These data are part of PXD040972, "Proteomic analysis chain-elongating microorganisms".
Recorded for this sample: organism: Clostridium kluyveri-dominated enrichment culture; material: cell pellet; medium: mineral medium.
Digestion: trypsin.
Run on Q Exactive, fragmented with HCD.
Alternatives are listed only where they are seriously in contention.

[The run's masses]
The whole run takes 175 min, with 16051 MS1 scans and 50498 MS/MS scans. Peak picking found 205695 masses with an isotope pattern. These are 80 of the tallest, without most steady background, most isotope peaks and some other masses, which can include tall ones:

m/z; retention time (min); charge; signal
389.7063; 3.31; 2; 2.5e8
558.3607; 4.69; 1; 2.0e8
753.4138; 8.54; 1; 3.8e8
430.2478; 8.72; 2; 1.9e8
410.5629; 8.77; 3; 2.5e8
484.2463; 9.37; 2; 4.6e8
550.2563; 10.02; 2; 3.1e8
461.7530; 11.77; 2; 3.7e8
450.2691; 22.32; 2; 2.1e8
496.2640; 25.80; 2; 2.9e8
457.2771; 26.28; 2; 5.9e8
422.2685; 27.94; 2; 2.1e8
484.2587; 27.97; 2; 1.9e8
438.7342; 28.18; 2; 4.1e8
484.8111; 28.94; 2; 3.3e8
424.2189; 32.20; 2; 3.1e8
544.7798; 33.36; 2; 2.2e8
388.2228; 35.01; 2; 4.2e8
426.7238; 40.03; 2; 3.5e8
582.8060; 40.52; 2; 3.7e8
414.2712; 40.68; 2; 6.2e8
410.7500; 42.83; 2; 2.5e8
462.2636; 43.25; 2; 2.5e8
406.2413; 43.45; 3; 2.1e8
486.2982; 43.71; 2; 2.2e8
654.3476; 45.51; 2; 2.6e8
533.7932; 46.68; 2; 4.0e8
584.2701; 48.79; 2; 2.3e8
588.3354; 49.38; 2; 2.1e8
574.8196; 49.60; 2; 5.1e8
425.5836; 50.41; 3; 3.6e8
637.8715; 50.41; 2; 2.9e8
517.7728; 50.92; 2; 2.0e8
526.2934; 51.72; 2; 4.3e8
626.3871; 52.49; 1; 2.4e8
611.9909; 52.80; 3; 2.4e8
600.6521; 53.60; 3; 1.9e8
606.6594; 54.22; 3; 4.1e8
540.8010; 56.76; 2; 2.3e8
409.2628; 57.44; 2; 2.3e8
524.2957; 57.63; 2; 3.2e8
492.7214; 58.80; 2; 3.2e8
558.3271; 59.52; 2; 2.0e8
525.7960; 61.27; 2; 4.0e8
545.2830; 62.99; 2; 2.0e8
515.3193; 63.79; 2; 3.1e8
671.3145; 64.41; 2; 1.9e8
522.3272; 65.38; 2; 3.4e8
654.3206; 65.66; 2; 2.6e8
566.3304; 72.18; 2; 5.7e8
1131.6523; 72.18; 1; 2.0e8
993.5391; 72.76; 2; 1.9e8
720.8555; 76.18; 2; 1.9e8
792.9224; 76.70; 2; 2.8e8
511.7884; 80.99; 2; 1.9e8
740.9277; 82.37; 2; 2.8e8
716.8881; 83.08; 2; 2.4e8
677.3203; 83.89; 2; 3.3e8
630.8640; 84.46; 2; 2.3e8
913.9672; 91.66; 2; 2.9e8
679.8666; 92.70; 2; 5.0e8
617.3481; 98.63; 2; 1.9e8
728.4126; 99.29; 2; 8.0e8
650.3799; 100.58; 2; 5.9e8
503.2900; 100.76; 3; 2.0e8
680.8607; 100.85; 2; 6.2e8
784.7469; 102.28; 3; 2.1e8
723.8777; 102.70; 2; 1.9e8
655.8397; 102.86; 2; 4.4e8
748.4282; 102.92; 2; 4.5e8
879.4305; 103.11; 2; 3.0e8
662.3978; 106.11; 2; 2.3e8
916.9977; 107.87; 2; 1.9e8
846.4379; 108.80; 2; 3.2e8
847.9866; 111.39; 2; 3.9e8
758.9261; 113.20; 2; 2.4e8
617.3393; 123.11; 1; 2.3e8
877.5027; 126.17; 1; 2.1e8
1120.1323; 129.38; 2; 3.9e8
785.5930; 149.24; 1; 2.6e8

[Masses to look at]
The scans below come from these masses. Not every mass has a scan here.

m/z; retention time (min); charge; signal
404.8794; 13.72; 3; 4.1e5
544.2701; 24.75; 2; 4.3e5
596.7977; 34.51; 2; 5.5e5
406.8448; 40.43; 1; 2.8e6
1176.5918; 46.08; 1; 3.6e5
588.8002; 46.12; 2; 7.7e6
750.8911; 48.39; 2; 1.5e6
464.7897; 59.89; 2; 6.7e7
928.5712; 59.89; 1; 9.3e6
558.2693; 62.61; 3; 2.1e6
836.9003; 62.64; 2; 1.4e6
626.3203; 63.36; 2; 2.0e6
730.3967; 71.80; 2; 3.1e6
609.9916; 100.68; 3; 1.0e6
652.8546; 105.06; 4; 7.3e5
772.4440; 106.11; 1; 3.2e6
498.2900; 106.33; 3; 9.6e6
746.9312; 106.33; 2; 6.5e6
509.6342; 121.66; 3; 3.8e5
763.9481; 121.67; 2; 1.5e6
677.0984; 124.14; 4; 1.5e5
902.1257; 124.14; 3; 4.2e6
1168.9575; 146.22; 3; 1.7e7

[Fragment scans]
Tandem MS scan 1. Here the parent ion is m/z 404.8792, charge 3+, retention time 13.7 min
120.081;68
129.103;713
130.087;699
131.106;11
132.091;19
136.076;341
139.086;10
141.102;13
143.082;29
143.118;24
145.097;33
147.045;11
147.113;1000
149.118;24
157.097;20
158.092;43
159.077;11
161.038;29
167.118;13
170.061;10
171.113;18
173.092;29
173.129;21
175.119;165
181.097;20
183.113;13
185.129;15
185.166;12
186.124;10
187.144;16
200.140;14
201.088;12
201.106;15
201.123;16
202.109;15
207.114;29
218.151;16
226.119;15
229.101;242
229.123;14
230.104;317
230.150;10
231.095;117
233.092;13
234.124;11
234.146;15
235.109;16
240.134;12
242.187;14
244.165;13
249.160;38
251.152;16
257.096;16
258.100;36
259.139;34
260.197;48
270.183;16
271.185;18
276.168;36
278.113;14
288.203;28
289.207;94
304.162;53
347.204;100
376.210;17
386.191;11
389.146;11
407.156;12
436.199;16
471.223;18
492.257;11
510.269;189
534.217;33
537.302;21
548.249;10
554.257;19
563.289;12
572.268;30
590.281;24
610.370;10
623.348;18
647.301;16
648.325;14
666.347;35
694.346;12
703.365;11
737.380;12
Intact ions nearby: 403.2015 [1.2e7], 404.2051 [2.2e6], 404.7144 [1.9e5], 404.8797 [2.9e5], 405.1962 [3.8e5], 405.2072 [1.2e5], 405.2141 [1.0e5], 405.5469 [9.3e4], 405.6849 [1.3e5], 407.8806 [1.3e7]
Shortlist: no reliable match

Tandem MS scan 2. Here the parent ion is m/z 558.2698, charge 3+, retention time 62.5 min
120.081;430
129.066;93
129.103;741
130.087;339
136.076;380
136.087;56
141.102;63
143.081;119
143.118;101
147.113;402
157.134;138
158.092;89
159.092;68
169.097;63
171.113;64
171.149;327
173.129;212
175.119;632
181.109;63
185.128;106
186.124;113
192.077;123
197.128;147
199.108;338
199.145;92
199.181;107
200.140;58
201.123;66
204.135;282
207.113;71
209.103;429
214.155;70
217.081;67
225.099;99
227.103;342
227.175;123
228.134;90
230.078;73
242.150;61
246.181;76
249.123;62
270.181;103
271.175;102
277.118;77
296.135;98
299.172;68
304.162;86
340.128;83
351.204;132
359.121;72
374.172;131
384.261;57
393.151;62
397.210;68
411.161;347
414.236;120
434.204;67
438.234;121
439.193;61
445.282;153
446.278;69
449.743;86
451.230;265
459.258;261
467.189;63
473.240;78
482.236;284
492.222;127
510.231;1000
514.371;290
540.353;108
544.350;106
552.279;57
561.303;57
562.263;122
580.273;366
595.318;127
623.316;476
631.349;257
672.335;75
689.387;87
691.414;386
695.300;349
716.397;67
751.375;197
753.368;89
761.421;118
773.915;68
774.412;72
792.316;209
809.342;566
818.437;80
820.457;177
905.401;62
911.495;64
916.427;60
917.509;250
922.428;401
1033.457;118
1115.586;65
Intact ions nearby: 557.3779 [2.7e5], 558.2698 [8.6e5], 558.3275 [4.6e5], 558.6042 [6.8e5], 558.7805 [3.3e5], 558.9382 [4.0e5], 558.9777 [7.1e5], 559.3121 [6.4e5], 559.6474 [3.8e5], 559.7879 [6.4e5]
Shortlist:
* AHSDVIQINDEFER, probability 99%
Fragment ions:
Imm-F 120.081
y1-NH3 158.092
y1 175.119
a2 181.109
b2 209.103
b3 296.135
y2 304.162
int HSD 340.128
int NDE 359.121
b4-H2O 393.151
b4 411.161
y3-NH3 434.204
int HSDV 439.193
y3 451.230
a5 482.236
b5-H2O 492.222
b5 510.231
y4-H2O 562.263
y4 580.273
a6 595.318
b6 623.316
y5 695.300
b7 751.375
y6-NH3 792.316
y6 809.342
y7-NH3 905.401
y7 922.428
y8-NH3 1033.457

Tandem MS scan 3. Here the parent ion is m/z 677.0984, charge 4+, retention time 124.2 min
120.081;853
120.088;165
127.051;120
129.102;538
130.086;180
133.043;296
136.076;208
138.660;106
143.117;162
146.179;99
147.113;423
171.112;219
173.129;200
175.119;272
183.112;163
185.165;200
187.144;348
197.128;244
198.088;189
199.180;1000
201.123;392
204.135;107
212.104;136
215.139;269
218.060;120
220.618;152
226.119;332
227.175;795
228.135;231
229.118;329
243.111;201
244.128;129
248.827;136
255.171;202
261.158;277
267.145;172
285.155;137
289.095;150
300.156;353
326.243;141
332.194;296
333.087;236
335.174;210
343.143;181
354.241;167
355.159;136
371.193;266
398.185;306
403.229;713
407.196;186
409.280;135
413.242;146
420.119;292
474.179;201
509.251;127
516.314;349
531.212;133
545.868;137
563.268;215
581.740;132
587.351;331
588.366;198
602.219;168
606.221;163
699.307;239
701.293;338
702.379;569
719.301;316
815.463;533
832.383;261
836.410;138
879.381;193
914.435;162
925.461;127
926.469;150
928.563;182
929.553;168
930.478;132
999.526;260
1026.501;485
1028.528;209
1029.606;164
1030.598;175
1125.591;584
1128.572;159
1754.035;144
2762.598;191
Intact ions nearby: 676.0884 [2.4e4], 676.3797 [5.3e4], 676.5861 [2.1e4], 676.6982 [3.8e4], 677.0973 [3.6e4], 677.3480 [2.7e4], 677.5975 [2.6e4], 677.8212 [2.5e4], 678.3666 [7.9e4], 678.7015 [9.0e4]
Shortlist:
* VSC(cam)GDSIILGNAC(cam)GASLTLLDALAANK as its M+1 isotope, probability 98%
Fragment ions:
y1-H2O 129.102
y1-NH3 130.086
Imm-C(cam) 133.043
y1 147.113
int GNA 243.111
y2-NH3 244.128
y2 261.158
int LGN 285.155
int AC(cam)G 289.095
int LDA 300.156
y3 332.194
int C(cam)GD 333.087
int DALA 371.193
y4 403.229
int LLDA 413.242
int SC(cam)GD 420.119
y5 516.314
y6 587.351
b6 606.221
b7-H2O 701.293
y7 702.379
b7 719.301
y8 815.463
b8 832.383
y10 1029.606

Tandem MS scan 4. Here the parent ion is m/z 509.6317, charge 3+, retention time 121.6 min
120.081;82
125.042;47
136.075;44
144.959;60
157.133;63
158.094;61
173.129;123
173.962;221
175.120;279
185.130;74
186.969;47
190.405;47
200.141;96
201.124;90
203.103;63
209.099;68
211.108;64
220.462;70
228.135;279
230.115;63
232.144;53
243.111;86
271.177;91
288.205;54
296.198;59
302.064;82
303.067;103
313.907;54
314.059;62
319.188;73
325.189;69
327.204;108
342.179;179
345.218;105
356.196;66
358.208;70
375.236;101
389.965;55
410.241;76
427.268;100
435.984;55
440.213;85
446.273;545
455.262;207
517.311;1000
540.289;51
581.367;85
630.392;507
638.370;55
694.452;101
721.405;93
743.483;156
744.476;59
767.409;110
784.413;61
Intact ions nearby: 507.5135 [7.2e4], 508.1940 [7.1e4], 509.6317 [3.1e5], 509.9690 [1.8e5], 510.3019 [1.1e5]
Shortlist:
* VQNIVTEIIAASIR, probability 90%
Fragment ions:
int IA-CO 157.133
y1-NH3 158.094
int VT-CO 173.129
y1 175.120
int IA 185.130
a2 200.141
int VT 201.124
b2-NH3 211.108
b2 228.135
int AAS 230.115
int QN 243.111
y2-NH3 271.177
y2 288.205
int NIV 327.204
b3 342.179
int QNI 356.196
y3-NH3 358.208
y3 375.236
a4 427.268
y4 446.273
b4 455.262
y5 517.311
y6 630.392
y7 743.483
b7 784.413

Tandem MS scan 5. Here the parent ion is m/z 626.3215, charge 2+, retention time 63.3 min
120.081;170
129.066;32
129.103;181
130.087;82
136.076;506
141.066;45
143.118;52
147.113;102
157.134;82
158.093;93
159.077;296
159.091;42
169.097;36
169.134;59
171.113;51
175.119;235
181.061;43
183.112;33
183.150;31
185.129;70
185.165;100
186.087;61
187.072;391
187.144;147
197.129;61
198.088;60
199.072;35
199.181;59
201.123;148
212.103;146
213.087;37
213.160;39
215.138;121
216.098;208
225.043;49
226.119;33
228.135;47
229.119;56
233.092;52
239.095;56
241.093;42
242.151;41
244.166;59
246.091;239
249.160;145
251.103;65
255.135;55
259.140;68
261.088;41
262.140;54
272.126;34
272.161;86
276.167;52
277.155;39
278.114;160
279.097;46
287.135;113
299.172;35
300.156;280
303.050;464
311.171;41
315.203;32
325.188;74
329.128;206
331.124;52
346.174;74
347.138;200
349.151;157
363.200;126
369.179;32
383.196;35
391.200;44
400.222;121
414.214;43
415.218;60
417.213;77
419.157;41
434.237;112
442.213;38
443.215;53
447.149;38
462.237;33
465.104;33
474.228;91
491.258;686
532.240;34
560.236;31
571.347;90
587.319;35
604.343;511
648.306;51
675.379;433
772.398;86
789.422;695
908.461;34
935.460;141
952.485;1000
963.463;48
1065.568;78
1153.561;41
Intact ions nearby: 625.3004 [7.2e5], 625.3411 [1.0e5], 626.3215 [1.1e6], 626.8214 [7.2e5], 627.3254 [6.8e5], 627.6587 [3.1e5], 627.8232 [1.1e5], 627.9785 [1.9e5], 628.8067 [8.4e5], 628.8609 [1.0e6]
Shortlist:
* DAIYNALGASTR, probability 99%
Fragment ions:
int GA 129.066
Imm-Y 136.076
int LG-CO 143.118
int AI-CO 157.134
y1-NH3 158.093
a2 159.077
int LG 171.113
y1 175.119
int AI 185.129
int NA 186.087
b2 187.072
int GAS-H2O 198.088
int GAS 216.098
int ALG 242.151
int IY-CO 249.160
y2-NH3 259.140
a3 272.161
y2 276.167
int IY 277.155
int YN 278.114
int NAL 299.172
b3 300.156
y3-NH3 346.174
int YNA 349.151
y3 363.200
int IYN 391.200
y4-NH3 417.213
y4 434.237
int AIYN 462.237
y5-NH3 474.228
y5 491.258
b5-NH3 560.236
y6-NH3 587.319
y6 604.343
b6 648.306
y7 675.379
y8-NH3 772.398
y8 789.422
y9-NH3 935.460
y9 952.485
y10 1065.568

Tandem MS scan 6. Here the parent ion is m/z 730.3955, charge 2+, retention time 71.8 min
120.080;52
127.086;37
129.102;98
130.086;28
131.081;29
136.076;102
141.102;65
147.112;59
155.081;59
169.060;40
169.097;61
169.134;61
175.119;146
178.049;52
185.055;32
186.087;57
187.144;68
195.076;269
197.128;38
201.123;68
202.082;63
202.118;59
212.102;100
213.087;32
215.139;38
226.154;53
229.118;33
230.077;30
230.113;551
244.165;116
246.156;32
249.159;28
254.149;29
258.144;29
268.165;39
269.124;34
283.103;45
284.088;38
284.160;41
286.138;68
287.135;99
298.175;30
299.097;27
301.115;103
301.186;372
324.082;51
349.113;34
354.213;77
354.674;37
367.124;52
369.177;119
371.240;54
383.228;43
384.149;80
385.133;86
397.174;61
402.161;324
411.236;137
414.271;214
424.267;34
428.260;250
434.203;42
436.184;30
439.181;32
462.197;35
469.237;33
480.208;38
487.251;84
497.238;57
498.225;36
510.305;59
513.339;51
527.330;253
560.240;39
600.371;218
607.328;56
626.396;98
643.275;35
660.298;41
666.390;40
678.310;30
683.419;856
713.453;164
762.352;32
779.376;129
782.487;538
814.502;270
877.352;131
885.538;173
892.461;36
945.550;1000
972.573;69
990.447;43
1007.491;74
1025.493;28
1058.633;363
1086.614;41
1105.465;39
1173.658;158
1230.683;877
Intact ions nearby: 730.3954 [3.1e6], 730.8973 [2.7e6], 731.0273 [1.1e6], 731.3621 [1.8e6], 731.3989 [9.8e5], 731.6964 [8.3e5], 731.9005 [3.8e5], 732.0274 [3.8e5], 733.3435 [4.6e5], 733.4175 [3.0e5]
Shortlist:
* TQGDIYVGVVGPVR, probability 99%
Fragment ions:
int GP-CO 127.086
Imm-Y 136.076
int GP 155.081
int PV-CO 169.134
y1 175.119
int QG 186.087
int PV 197.128
int DI-CO 201.123
a2 202.118
b2-H2O 212.102
b2-NH3 213.087
int DI 229.118
b2 230.113
int VGP 254.149
b3-H2O 269.124
int GDI 286.138
b3 287.135
int QGD 301.115
y3-NH3 354.213
y3 371.240
b4-H2O 384.149
b4-NH3 385.133
b4 402.161
y4-NH3 411.236
y4 428.260
b5-H2O 497.238
y5-NH3 510.305
y5 527.330
y12-NH3++ 607.328
y6 626.396
b6-H2O 660.298
y7-NH3 666.390
b6 678.310
y7 683.419
y8 782.487
y9 945.550
y10 1058.633
y11 1173.658
y12 1230.683

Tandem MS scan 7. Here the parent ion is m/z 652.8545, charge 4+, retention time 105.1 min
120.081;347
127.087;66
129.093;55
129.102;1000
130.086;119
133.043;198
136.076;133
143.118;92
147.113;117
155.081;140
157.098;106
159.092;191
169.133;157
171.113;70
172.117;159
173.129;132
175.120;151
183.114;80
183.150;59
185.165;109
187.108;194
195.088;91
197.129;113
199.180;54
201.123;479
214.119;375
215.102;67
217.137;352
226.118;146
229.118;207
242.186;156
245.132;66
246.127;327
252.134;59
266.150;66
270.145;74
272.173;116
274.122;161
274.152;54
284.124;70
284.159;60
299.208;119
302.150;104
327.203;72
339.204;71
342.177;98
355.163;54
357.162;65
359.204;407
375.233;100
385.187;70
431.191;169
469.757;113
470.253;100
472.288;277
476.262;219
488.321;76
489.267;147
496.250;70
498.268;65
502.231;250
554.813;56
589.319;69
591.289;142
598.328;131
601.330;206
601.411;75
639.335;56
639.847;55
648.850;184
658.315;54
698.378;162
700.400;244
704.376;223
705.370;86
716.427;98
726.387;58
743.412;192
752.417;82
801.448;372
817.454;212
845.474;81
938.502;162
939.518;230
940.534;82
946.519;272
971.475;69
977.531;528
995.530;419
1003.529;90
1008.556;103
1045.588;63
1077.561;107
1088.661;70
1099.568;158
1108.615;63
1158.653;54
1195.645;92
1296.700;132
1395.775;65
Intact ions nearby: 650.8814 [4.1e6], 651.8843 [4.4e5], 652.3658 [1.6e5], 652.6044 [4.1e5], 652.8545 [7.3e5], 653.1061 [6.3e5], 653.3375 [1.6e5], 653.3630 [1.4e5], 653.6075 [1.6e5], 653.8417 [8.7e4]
Shortlist:
* LKPGFEAPVC(cam)IVTSIGHTVEIPSR as its M+1 isotope, probability 99%
Fragment ions:
Imm-F 120.081
Imm-C(cam) 133.043
y1 175.120
b2 242.186
b5++ 272.173
int PGF 302.150
y3-NH3 342.177
int PVC(cam) 357.162
y3 359.204
int PGFE 431.191
y8++ 469.757
y4 472.288
y9-H2O++ 489.267
y9++ 498.268
int PGFEA 502.231
y10++ 554.813
y11-H2O++ 589.319
y11++ 598.328
y5 601.330
y12-H2O++ 639.847
y12++ 648.850
y13++ 698.378
y6 700.400
b7-NH3 726.387
b7 743.412
y7 801.448
y8 938.502
b9 939.518
y9-H2O 977.531
y9 995.530
b10 1099.568
y10 1108.615
y11 1195.645
y12 1296.700
y13 1395.775

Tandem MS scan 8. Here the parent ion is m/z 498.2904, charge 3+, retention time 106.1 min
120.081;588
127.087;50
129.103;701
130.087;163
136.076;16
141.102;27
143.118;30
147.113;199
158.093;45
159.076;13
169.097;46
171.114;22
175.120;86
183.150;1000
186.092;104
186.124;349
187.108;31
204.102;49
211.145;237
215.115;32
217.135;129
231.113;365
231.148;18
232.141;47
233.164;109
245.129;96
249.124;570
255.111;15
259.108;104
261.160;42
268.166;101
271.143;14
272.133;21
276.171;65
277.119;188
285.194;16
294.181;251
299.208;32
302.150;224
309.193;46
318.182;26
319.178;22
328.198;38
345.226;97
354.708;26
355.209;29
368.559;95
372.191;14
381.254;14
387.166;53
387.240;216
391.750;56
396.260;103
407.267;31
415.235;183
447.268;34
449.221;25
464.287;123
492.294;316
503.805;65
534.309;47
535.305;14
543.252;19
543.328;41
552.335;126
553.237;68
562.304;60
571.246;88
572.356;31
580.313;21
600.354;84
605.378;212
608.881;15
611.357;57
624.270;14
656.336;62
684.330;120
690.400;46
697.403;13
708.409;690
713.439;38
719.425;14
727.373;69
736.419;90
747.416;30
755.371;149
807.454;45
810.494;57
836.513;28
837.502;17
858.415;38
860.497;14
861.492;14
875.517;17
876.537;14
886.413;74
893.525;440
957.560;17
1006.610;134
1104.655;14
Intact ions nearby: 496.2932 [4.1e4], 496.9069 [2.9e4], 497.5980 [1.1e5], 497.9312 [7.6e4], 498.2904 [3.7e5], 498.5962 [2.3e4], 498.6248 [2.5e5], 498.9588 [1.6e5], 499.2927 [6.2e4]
Shortlist:
* EFLPIGKPFGIFK, probability 99%
Fragment ions:
Imm-F 120.081
y1-H2O 129.103
y1-NH3 130.087
y1 147.113
a2 249.124
b2-H2O 259.108
int PIG 268.166
y2-H2O 276.171
b2 277.119
y2 294.181
int IGK 299.208
int PFG 302.150
int FGI 318.182
y6++ 354.708
y10+++ 368.559
b3-H2O 372.191
int PIGK 396.260
y3 407.267
int PFGI 415.235
y8++ 447.268
y4 464.287
y9++ 503.805
y10++ 552.335
int PFGIF 562.304
y11++ 608.881
y5 611.357
y6 708.409
y8 893.525
y9 1006.610

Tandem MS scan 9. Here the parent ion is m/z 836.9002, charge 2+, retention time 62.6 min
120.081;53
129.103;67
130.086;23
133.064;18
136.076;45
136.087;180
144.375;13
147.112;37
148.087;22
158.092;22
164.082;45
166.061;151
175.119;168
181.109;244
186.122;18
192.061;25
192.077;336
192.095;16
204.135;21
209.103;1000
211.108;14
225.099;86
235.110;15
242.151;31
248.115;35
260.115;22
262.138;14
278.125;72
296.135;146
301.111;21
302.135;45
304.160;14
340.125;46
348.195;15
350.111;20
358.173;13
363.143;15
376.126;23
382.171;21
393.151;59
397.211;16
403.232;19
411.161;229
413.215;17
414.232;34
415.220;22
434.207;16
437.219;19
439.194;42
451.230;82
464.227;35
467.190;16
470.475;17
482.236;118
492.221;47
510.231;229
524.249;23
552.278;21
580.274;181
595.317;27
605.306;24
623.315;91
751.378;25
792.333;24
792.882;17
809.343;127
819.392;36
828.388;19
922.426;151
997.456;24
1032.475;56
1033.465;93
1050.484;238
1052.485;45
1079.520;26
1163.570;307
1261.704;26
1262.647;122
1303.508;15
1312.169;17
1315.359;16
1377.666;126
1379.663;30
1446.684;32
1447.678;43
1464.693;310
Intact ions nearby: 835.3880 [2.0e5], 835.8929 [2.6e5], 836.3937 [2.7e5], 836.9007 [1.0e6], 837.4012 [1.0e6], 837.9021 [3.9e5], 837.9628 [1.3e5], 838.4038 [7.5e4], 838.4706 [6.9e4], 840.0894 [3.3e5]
The same neutral mass as scan 2, at another charge and at about the same time. Shared peaks include scan 2's b6, b7, y1, y2, y3, y4, y6 and y7.
Shortlist:
* AHSDVIQINDEFER, probability 99%
Fragment ions:
Imm-F 120.081
y1-NH3 158.092
y1 175.119
a2 181.109
b2 209.103
int HS 225.099
int IQ 242.151
b3-H2O 278.125
b3 296.135
int SDV 302.135
y2 304.160
int HSD 340.125
b4-H2O 393.151
b4 411.161
int SDVI 415.220
y3-NH3 434.207
int HSDV 439.194
y3 451.230
a5 482.236
b5-H2O 492.221
b5 510.231
y4 580.274
a6 595.317
b6-H2O 605.306
b6 623.315
b7 751.378
y6 809.343
parent-NH3++ 828.388
y7 922.426
y8-H2O 1032.475
y8-NH3 1033.465
y8 1050.484
y9 1163.570
y10 1262.647
y11 1377.666
y12-H2O 1446.684
y12-NH3 1447.678
y12 1464.693

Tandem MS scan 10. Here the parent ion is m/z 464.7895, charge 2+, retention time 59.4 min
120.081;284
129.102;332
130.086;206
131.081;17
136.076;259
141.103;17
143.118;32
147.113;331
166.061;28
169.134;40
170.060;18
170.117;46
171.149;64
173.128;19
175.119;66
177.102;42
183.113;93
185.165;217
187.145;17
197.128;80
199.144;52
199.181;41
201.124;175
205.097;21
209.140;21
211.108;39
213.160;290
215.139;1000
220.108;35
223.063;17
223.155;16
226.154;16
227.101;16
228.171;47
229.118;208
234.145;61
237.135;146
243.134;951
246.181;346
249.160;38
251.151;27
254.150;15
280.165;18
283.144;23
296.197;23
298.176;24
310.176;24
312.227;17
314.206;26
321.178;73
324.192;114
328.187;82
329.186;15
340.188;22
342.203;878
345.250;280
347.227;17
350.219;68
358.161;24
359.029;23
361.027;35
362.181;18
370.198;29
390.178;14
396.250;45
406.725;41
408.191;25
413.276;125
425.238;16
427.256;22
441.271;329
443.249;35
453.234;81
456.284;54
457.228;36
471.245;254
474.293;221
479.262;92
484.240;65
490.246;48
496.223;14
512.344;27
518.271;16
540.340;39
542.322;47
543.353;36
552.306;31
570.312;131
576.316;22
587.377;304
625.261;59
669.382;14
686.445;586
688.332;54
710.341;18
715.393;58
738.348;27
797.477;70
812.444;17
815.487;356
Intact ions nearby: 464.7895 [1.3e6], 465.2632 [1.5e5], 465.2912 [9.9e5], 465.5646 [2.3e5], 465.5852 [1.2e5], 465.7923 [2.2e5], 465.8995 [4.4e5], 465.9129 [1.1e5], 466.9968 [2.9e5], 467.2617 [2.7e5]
Shortlist:
* IEVLEVVK, probability 99%
Fragment ions:
y1-H2O 129.102
y1-NH3 130.086
y1 147.113
int VV-CO 171.149
int VL-CO 185.165
int VV 199.144
int EV-CO 201.124
int EV-H2O 211.108
int VL 213.160
a2 215.139
y2-H2O 228.171
int EV 229.118
b2 243.134
y2 246.181
int EVV-H2O 310.176
a3 314.206
b3-H2O 324.192
int EVV 328.187
b3 342.203
y3 345.250
int VLEV 441.271
y4-H2O 456.284
int EVLE 471.245
y4 474.293
y5 587.377
y6 686.445
y7-H2O 797.477
y7 815.487
Further peaks fit a co-eluting peptide: VHIEPMGFYSSK, charge 3, m/z 465.56; its peaks: y2 234.145, b2 237.135, y3 321.178, b3 350.219, b4 479.262, y4 484.240, b5 576.316, y6 688.332

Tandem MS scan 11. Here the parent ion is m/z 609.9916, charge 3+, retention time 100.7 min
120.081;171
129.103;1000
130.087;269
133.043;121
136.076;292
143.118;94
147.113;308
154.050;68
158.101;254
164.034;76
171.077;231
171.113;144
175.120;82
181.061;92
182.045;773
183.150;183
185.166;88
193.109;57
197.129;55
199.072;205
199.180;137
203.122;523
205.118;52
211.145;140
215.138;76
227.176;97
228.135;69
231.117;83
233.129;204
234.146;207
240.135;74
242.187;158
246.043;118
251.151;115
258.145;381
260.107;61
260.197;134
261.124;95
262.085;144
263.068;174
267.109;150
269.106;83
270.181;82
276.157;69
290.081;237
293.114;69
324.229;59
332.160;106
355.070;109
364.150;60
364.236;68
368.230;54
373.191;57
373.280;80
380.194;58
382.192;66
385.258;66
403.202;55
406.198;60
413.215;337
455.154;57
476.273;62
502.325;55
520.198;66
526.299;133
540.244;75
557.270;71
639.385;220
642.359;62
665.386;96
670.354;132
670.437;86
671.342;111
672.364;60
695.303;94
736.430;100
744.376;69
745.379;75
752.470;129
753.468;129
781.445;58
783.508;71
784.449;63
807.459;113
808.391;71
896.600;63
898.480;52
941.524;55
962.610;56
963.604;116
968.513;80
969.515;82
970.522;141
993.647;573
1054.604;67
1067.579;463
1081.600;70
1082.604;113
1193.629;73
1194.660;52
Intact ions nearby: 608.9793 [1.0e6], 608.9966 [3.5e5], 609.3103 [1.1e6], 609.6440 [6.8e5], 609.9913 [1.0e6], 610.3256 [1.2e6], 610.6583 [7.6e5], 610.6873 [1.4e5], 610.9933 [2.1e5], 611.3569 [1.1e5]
Shortlist:
* DM(ox)SGLLKPYAAYELIK, probability 99%
Fragment ions:
y1-H2O 129.103
y1-NH3 130.087
Imm-Y 136.076
y1 147.113
b2-CH4SO 199.072
y2-H2O 242.187
y2 260.197
b2 263.068
y3 373.280
y4 502.325
b5 520.198
y5 665.386
y6 736.430
y7 807.459
y8 970.522
y9 1067.579

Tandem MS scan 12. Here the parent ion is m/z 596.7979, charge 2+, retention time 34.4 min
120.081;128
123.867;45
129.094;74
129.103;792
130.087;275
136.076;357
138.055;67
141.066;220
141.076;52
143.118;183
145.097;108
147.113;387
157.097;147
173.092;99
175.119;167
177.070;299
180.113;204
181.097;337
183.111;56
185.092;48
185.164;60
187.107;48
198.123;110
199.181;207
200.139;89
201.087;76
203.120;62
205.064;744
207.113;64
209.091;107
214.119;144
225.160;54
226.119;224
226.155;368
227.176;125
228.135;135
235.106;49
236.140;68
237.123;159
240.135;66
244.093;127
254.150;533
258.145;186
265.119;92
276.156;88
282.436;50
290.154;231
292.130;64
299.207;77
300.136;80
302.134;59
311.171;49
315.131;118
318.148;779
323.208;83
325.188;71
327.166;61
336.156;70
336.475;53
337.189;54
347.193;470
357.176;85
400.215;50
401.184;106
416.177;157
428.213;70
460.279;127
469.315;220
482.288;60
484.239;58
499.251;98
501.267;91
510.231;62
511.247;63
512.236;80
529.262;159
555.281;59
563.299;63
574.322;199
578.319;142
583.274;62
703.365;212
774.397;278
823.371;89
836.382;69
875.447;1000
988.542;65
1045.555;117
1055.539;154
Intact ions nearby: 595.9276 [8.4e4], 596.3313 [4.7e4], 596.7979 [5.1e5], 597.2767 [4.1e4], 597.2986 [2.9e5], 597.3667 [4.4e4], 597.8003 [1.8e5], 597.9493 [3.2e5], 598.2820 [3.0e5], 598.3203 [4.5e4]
Shortlist:
* M(ox)GITAENIAEK, probability 90%
* M(ox)GITAENLAEK, probability 5%
The sequence fits with Ile and with Leu.
Fragment ions (first sequence):
y1-H2O 129.103
y1-NH3 130.087
b2-CH4SO 141.066
y1 147.113
a2 177.070
b2 205.064
b3-CH4SO 254.150
y2-H2O 258.145
y2 276.156
a3 290.154
b3-H2O 300.136
int TAE 302.134
int AEN 315.131
b3 318.148
y3 347.193
int ENI 357.176
b4-H2O 401.184
int TAEN 416.177
int AENI 428.213
y4 460.279
b6-CH4SO 555.281
y5 574.322
y6 703.365
y7 774.397
y8 875.447
y9 988.542
y10 1045.555

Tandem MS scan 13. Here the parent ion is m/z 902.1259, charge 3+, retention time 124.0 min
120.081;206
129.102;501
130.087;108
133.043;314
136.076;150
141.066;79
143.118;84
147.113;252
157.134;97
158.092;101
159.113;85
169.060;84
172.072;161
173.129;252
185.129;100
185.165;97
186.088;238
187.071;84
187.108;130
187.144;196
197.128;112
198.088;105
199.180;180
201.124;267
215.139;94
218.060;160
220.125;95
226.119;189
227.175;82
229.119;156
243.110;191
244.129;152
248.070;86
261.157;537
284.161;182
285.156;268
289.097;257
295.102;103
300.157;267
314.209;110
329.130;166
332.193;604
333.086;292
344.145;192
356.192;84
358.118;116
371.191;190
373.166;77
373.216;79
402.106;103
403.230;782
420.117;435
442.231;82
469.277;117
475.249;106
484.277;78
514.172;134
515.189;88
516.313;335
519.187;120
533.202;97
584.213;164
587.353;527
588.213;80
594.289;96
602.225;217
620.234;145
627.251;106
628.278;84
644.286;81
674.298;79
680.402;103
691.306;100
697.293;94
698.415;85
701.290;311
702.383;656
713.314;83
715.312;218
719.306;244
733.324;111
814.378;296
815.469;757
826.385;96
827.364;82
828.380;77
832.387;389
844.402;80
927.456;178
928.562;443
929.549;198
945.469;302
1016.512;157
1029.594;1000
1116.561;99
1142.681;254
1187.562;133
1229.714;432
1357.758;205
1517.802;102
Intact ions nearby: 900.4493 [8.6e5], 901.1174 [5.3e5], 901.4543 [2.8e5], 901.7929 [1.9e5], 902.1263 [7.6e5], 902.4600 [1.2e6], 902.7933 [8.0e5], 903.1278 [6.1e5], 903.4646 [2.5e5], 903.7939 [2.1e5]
Shortlist:
* VSC(cam)GDSIILGNAC(cam)GASLTLLDALAANK, probability 99%
Fragment ions:
y1-H2O 129.102
y1-NH3 130.087
Imm-C(cam) 133.043
y1 147.113
int AL-CO 157.134
int NA-CO 158.092
a2 159.113
int GN 172.072
int SI-CO 173.129
int AL 185.129
int NA 186.088
int DA 187.071
b2 187.108
int LT-CO 187.144
int LT-H2O 197.128
int II-CO 199.180
int SI 201.124
int LT 215.139
int C(cam)G 218.060
int II 227.175
int LD 229.119
int GNA 243.110
y2-NH3 244.129
int SC(cam) 248.070
y2 261.157
int LGN 285.156
int AC(cam)G 289.097
int LDA 300.157
int SII 314.209
b3-H2O 329.130
y3 332.193
int C(cam)GD 333.086
int LGNA 356.192
int DALA 371.191
y4 403.230
int SC(cam)GD 420.117
y5 516.313
b5 519.187
y6 587.353
b6-H2O 588.213
a7 691.306
b7-H2O 701.290
y7 702.383
b7 719.306
b8-H2O 814.378
y8 815.469
b8 832.387
b9-H2O 927.456
b9 945.469
y10 1029.594
y11 1142.681
b12 1187.562
y12 1229.714
y14 1357.758
y15 1517.802

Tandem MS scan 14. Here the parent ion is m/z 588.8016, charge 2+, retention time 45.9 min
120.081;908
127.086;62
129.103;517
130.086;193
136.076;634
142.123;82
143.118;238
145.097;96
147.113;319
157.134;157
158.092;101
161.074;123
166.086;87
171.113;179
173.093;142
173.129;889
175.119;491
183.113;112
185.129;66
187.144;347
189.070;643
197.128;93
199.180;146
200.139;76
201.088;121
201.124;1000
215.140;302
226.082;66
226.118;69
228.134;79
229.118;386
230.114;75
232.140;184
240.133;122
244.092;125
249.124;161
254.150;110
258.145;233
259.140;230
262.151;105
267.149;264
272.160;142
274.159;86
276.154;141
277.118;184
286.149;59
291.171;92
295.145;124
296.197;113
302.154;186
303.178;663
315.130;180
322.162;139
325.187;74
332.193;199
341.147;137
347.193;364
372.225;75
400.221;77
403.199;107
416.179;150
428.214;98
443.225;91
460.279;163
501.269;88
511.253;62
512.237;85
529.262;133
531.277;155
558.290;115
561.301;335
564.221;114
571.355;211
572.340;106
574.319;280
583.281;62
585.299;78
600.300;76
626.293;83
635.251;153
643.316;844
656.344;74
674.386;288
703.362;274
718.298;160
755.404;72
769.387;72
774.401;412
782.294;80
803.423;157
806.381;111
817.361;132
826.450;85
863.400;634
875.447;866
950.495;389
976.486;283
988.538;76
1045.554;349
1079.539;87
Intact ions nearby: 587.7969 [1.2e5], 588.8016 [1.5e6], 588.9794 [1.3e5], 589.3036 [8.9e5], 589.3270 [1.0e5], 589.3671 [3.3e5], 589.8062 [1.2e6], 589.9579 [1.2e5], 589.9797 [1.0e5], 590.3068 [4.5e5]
Compared with scan 12, the neutral mass is about 15.99 Da lighter. Shared peaks include scan 12's y3, y4, y5, y6, y7, y8, y9 and y10. Moved by the same mass: that scan's b2 to 189.070, b3 to 302.154.
Shortlist:
* MGITAENIAEK, probability 90%
* MGITAENLAEK, probability 5%
The sequence fits with Ile and with Leu.
Fragment ions (first sequence):
y1-H2O 129.103
y1-NH3 130.086
y1 147.113
a2 161.074
b2 189.070
int GIT-H2O 254.150
y2-H2O 258.145
int GIT 272.160
a3 274.159
y2 276.154
b3 302.154
int AEN 315.130
y3 347.193
b4 403.199
int TAEN 416.179
int AENI 428.214
y4 460.279
y5 574.319
y6 703.362
y7 774.401
y8 875.447
y9 988.538
y10 1045.554

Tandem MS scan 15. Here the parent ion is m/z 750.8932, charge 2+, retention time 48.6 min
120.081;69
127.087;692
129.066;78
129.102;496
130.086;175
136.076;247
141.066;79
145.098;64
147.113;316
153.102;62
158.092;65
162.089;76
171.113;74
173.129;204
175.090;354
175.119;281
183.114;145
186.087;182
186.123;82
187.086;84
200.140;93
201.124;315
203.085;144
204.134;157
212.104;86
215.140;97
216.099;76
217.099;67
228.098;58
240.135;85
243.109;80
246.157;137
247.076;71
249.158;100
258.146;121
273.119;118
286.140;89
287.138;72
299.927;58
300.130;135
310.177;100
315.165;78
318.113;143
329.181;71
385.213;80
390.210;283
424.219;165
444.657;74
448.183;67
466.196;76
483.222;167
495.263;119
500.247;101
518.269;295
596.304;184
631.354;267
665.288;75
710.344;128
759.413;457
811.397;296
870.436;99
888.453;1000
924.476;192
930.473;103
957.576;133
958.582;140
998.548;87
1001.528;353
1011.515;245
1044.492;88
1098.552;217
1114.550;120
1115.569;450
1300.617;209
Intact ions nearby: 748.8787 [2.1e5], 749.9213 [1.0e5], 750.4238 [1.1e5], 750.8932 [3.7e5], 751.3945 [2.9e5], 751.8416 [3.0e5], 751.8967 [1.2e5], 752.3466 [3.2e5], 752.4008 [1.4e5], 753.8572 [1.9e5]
Shortlist:
* LSGQNIEQLQSGAR, probability 99%
Fragment ions:
int GA 129.066
y1-NH3 158.092
a2 173.129
y1 175.119
b2-H2O 183.114
int GQ 186.087
b2 201.124
int QS 216.099
b3-H2O 240.135
int QN 243.109
y2 246.157
b3 258.146
int SGQ 273.119
int GQN 300.130
int LQS 329.181
y4 390.210
b5-NH3 483.222
b5 500.247
y5 518.269
b6-NH3 596.304
y6 631.354
y7 759.413
b8 870.436
y8 888.453
y10-NH3 1098.552

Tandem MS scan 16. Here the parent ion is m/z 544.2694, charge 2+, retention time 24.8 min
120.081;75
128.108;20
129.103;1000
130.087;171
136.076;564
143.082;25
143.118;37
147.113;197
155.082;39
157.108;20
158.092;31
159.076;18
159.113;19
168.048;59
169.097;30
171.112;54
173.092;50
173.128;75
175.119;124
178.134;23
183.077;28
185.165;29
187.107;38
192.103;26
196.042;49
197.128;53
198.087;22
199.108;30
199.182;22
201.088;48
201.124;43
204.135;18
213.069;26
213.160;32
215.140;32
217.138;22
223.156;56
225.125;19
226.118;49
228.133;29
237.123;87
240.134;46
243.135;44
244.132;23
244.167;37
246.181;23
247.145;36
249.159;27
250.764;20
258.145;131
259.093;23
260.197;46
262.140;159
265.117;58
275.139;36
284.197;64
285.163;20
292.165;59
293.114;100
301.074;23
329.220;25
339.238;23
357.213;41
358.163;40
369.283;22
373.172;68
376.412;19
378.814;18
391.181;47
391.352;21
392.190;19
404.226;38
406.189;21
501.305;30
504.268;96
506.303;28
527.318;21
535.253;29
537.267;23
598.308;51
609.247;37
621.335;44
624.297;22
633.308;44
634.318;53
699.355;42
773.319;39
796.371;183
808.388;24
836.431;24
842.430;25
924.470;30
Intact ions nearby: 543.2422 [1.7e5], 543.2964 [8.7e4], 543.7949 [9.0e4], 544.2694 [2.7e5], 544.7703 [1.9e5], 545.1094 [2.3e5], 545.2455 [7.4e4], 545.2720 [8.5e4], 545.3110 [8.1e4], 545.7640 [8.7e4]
Shortlist:
* YKYELEDK, probability 99%
Fragment ions:
y1-H2O 129.103
y1-NH3 130.087
Imm-Y 136.076
y1 147.113
y2-H2O 244.132
y2 262.140
b2-NH3 275.139
b2 292.165
int LED 358.163
y3-H2O 373.172
y3 391.181
y4 504.268
y5 633.308
y6 796.371
b6-H2O 808.388
y7 924.470

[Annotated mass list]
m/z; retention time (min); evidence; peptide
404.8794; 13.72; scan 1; unassigned
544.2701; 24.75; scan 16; YKYELEDK
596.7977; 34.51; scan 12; M(ox)GITAENIAEK
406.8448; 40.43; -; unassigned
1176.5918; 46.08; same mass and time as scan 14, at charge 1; MGITAENIAEK
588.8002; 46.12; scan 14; MGITAENIAEK
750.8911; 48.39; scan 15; LSGQNIEQLQSGAR
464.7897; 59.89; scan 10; IEVLEVVK
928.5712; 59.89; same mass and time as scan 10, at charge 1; IEVLEVVK
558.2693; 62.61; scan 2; AHSDVIQINDEFER
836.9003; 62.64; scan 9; AHSDVIQINDEFER
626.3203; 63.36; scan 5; DAIYNALGASTR
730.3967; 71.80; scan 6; TQGDIYVGVVGPVR
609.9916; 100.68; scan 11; DM(ox)SGLLKPYAAYELIK
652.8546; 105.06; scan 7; LKPGFEAPVC(cam)IVTSIGHTVEIPSR as its M+1 isotope
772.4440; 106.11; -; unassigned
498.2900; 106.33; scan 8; EFLPIGKPFGIFK
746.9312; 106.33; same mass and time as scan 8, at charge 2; EFLPIGKPFGIFK
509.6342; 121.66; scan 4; VQNIVTEIIAASIR
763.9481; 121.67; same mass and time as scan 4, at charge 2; VQNIVTEIIAASIR
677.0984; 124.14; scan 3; VSC(cam)GDSIILGNAC(cam)GASLTLLDALAANK as its M+1 isotope
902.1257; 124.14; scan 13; VSC(cam)GDSIILGNAC(cam)GASLTLLDALAANK
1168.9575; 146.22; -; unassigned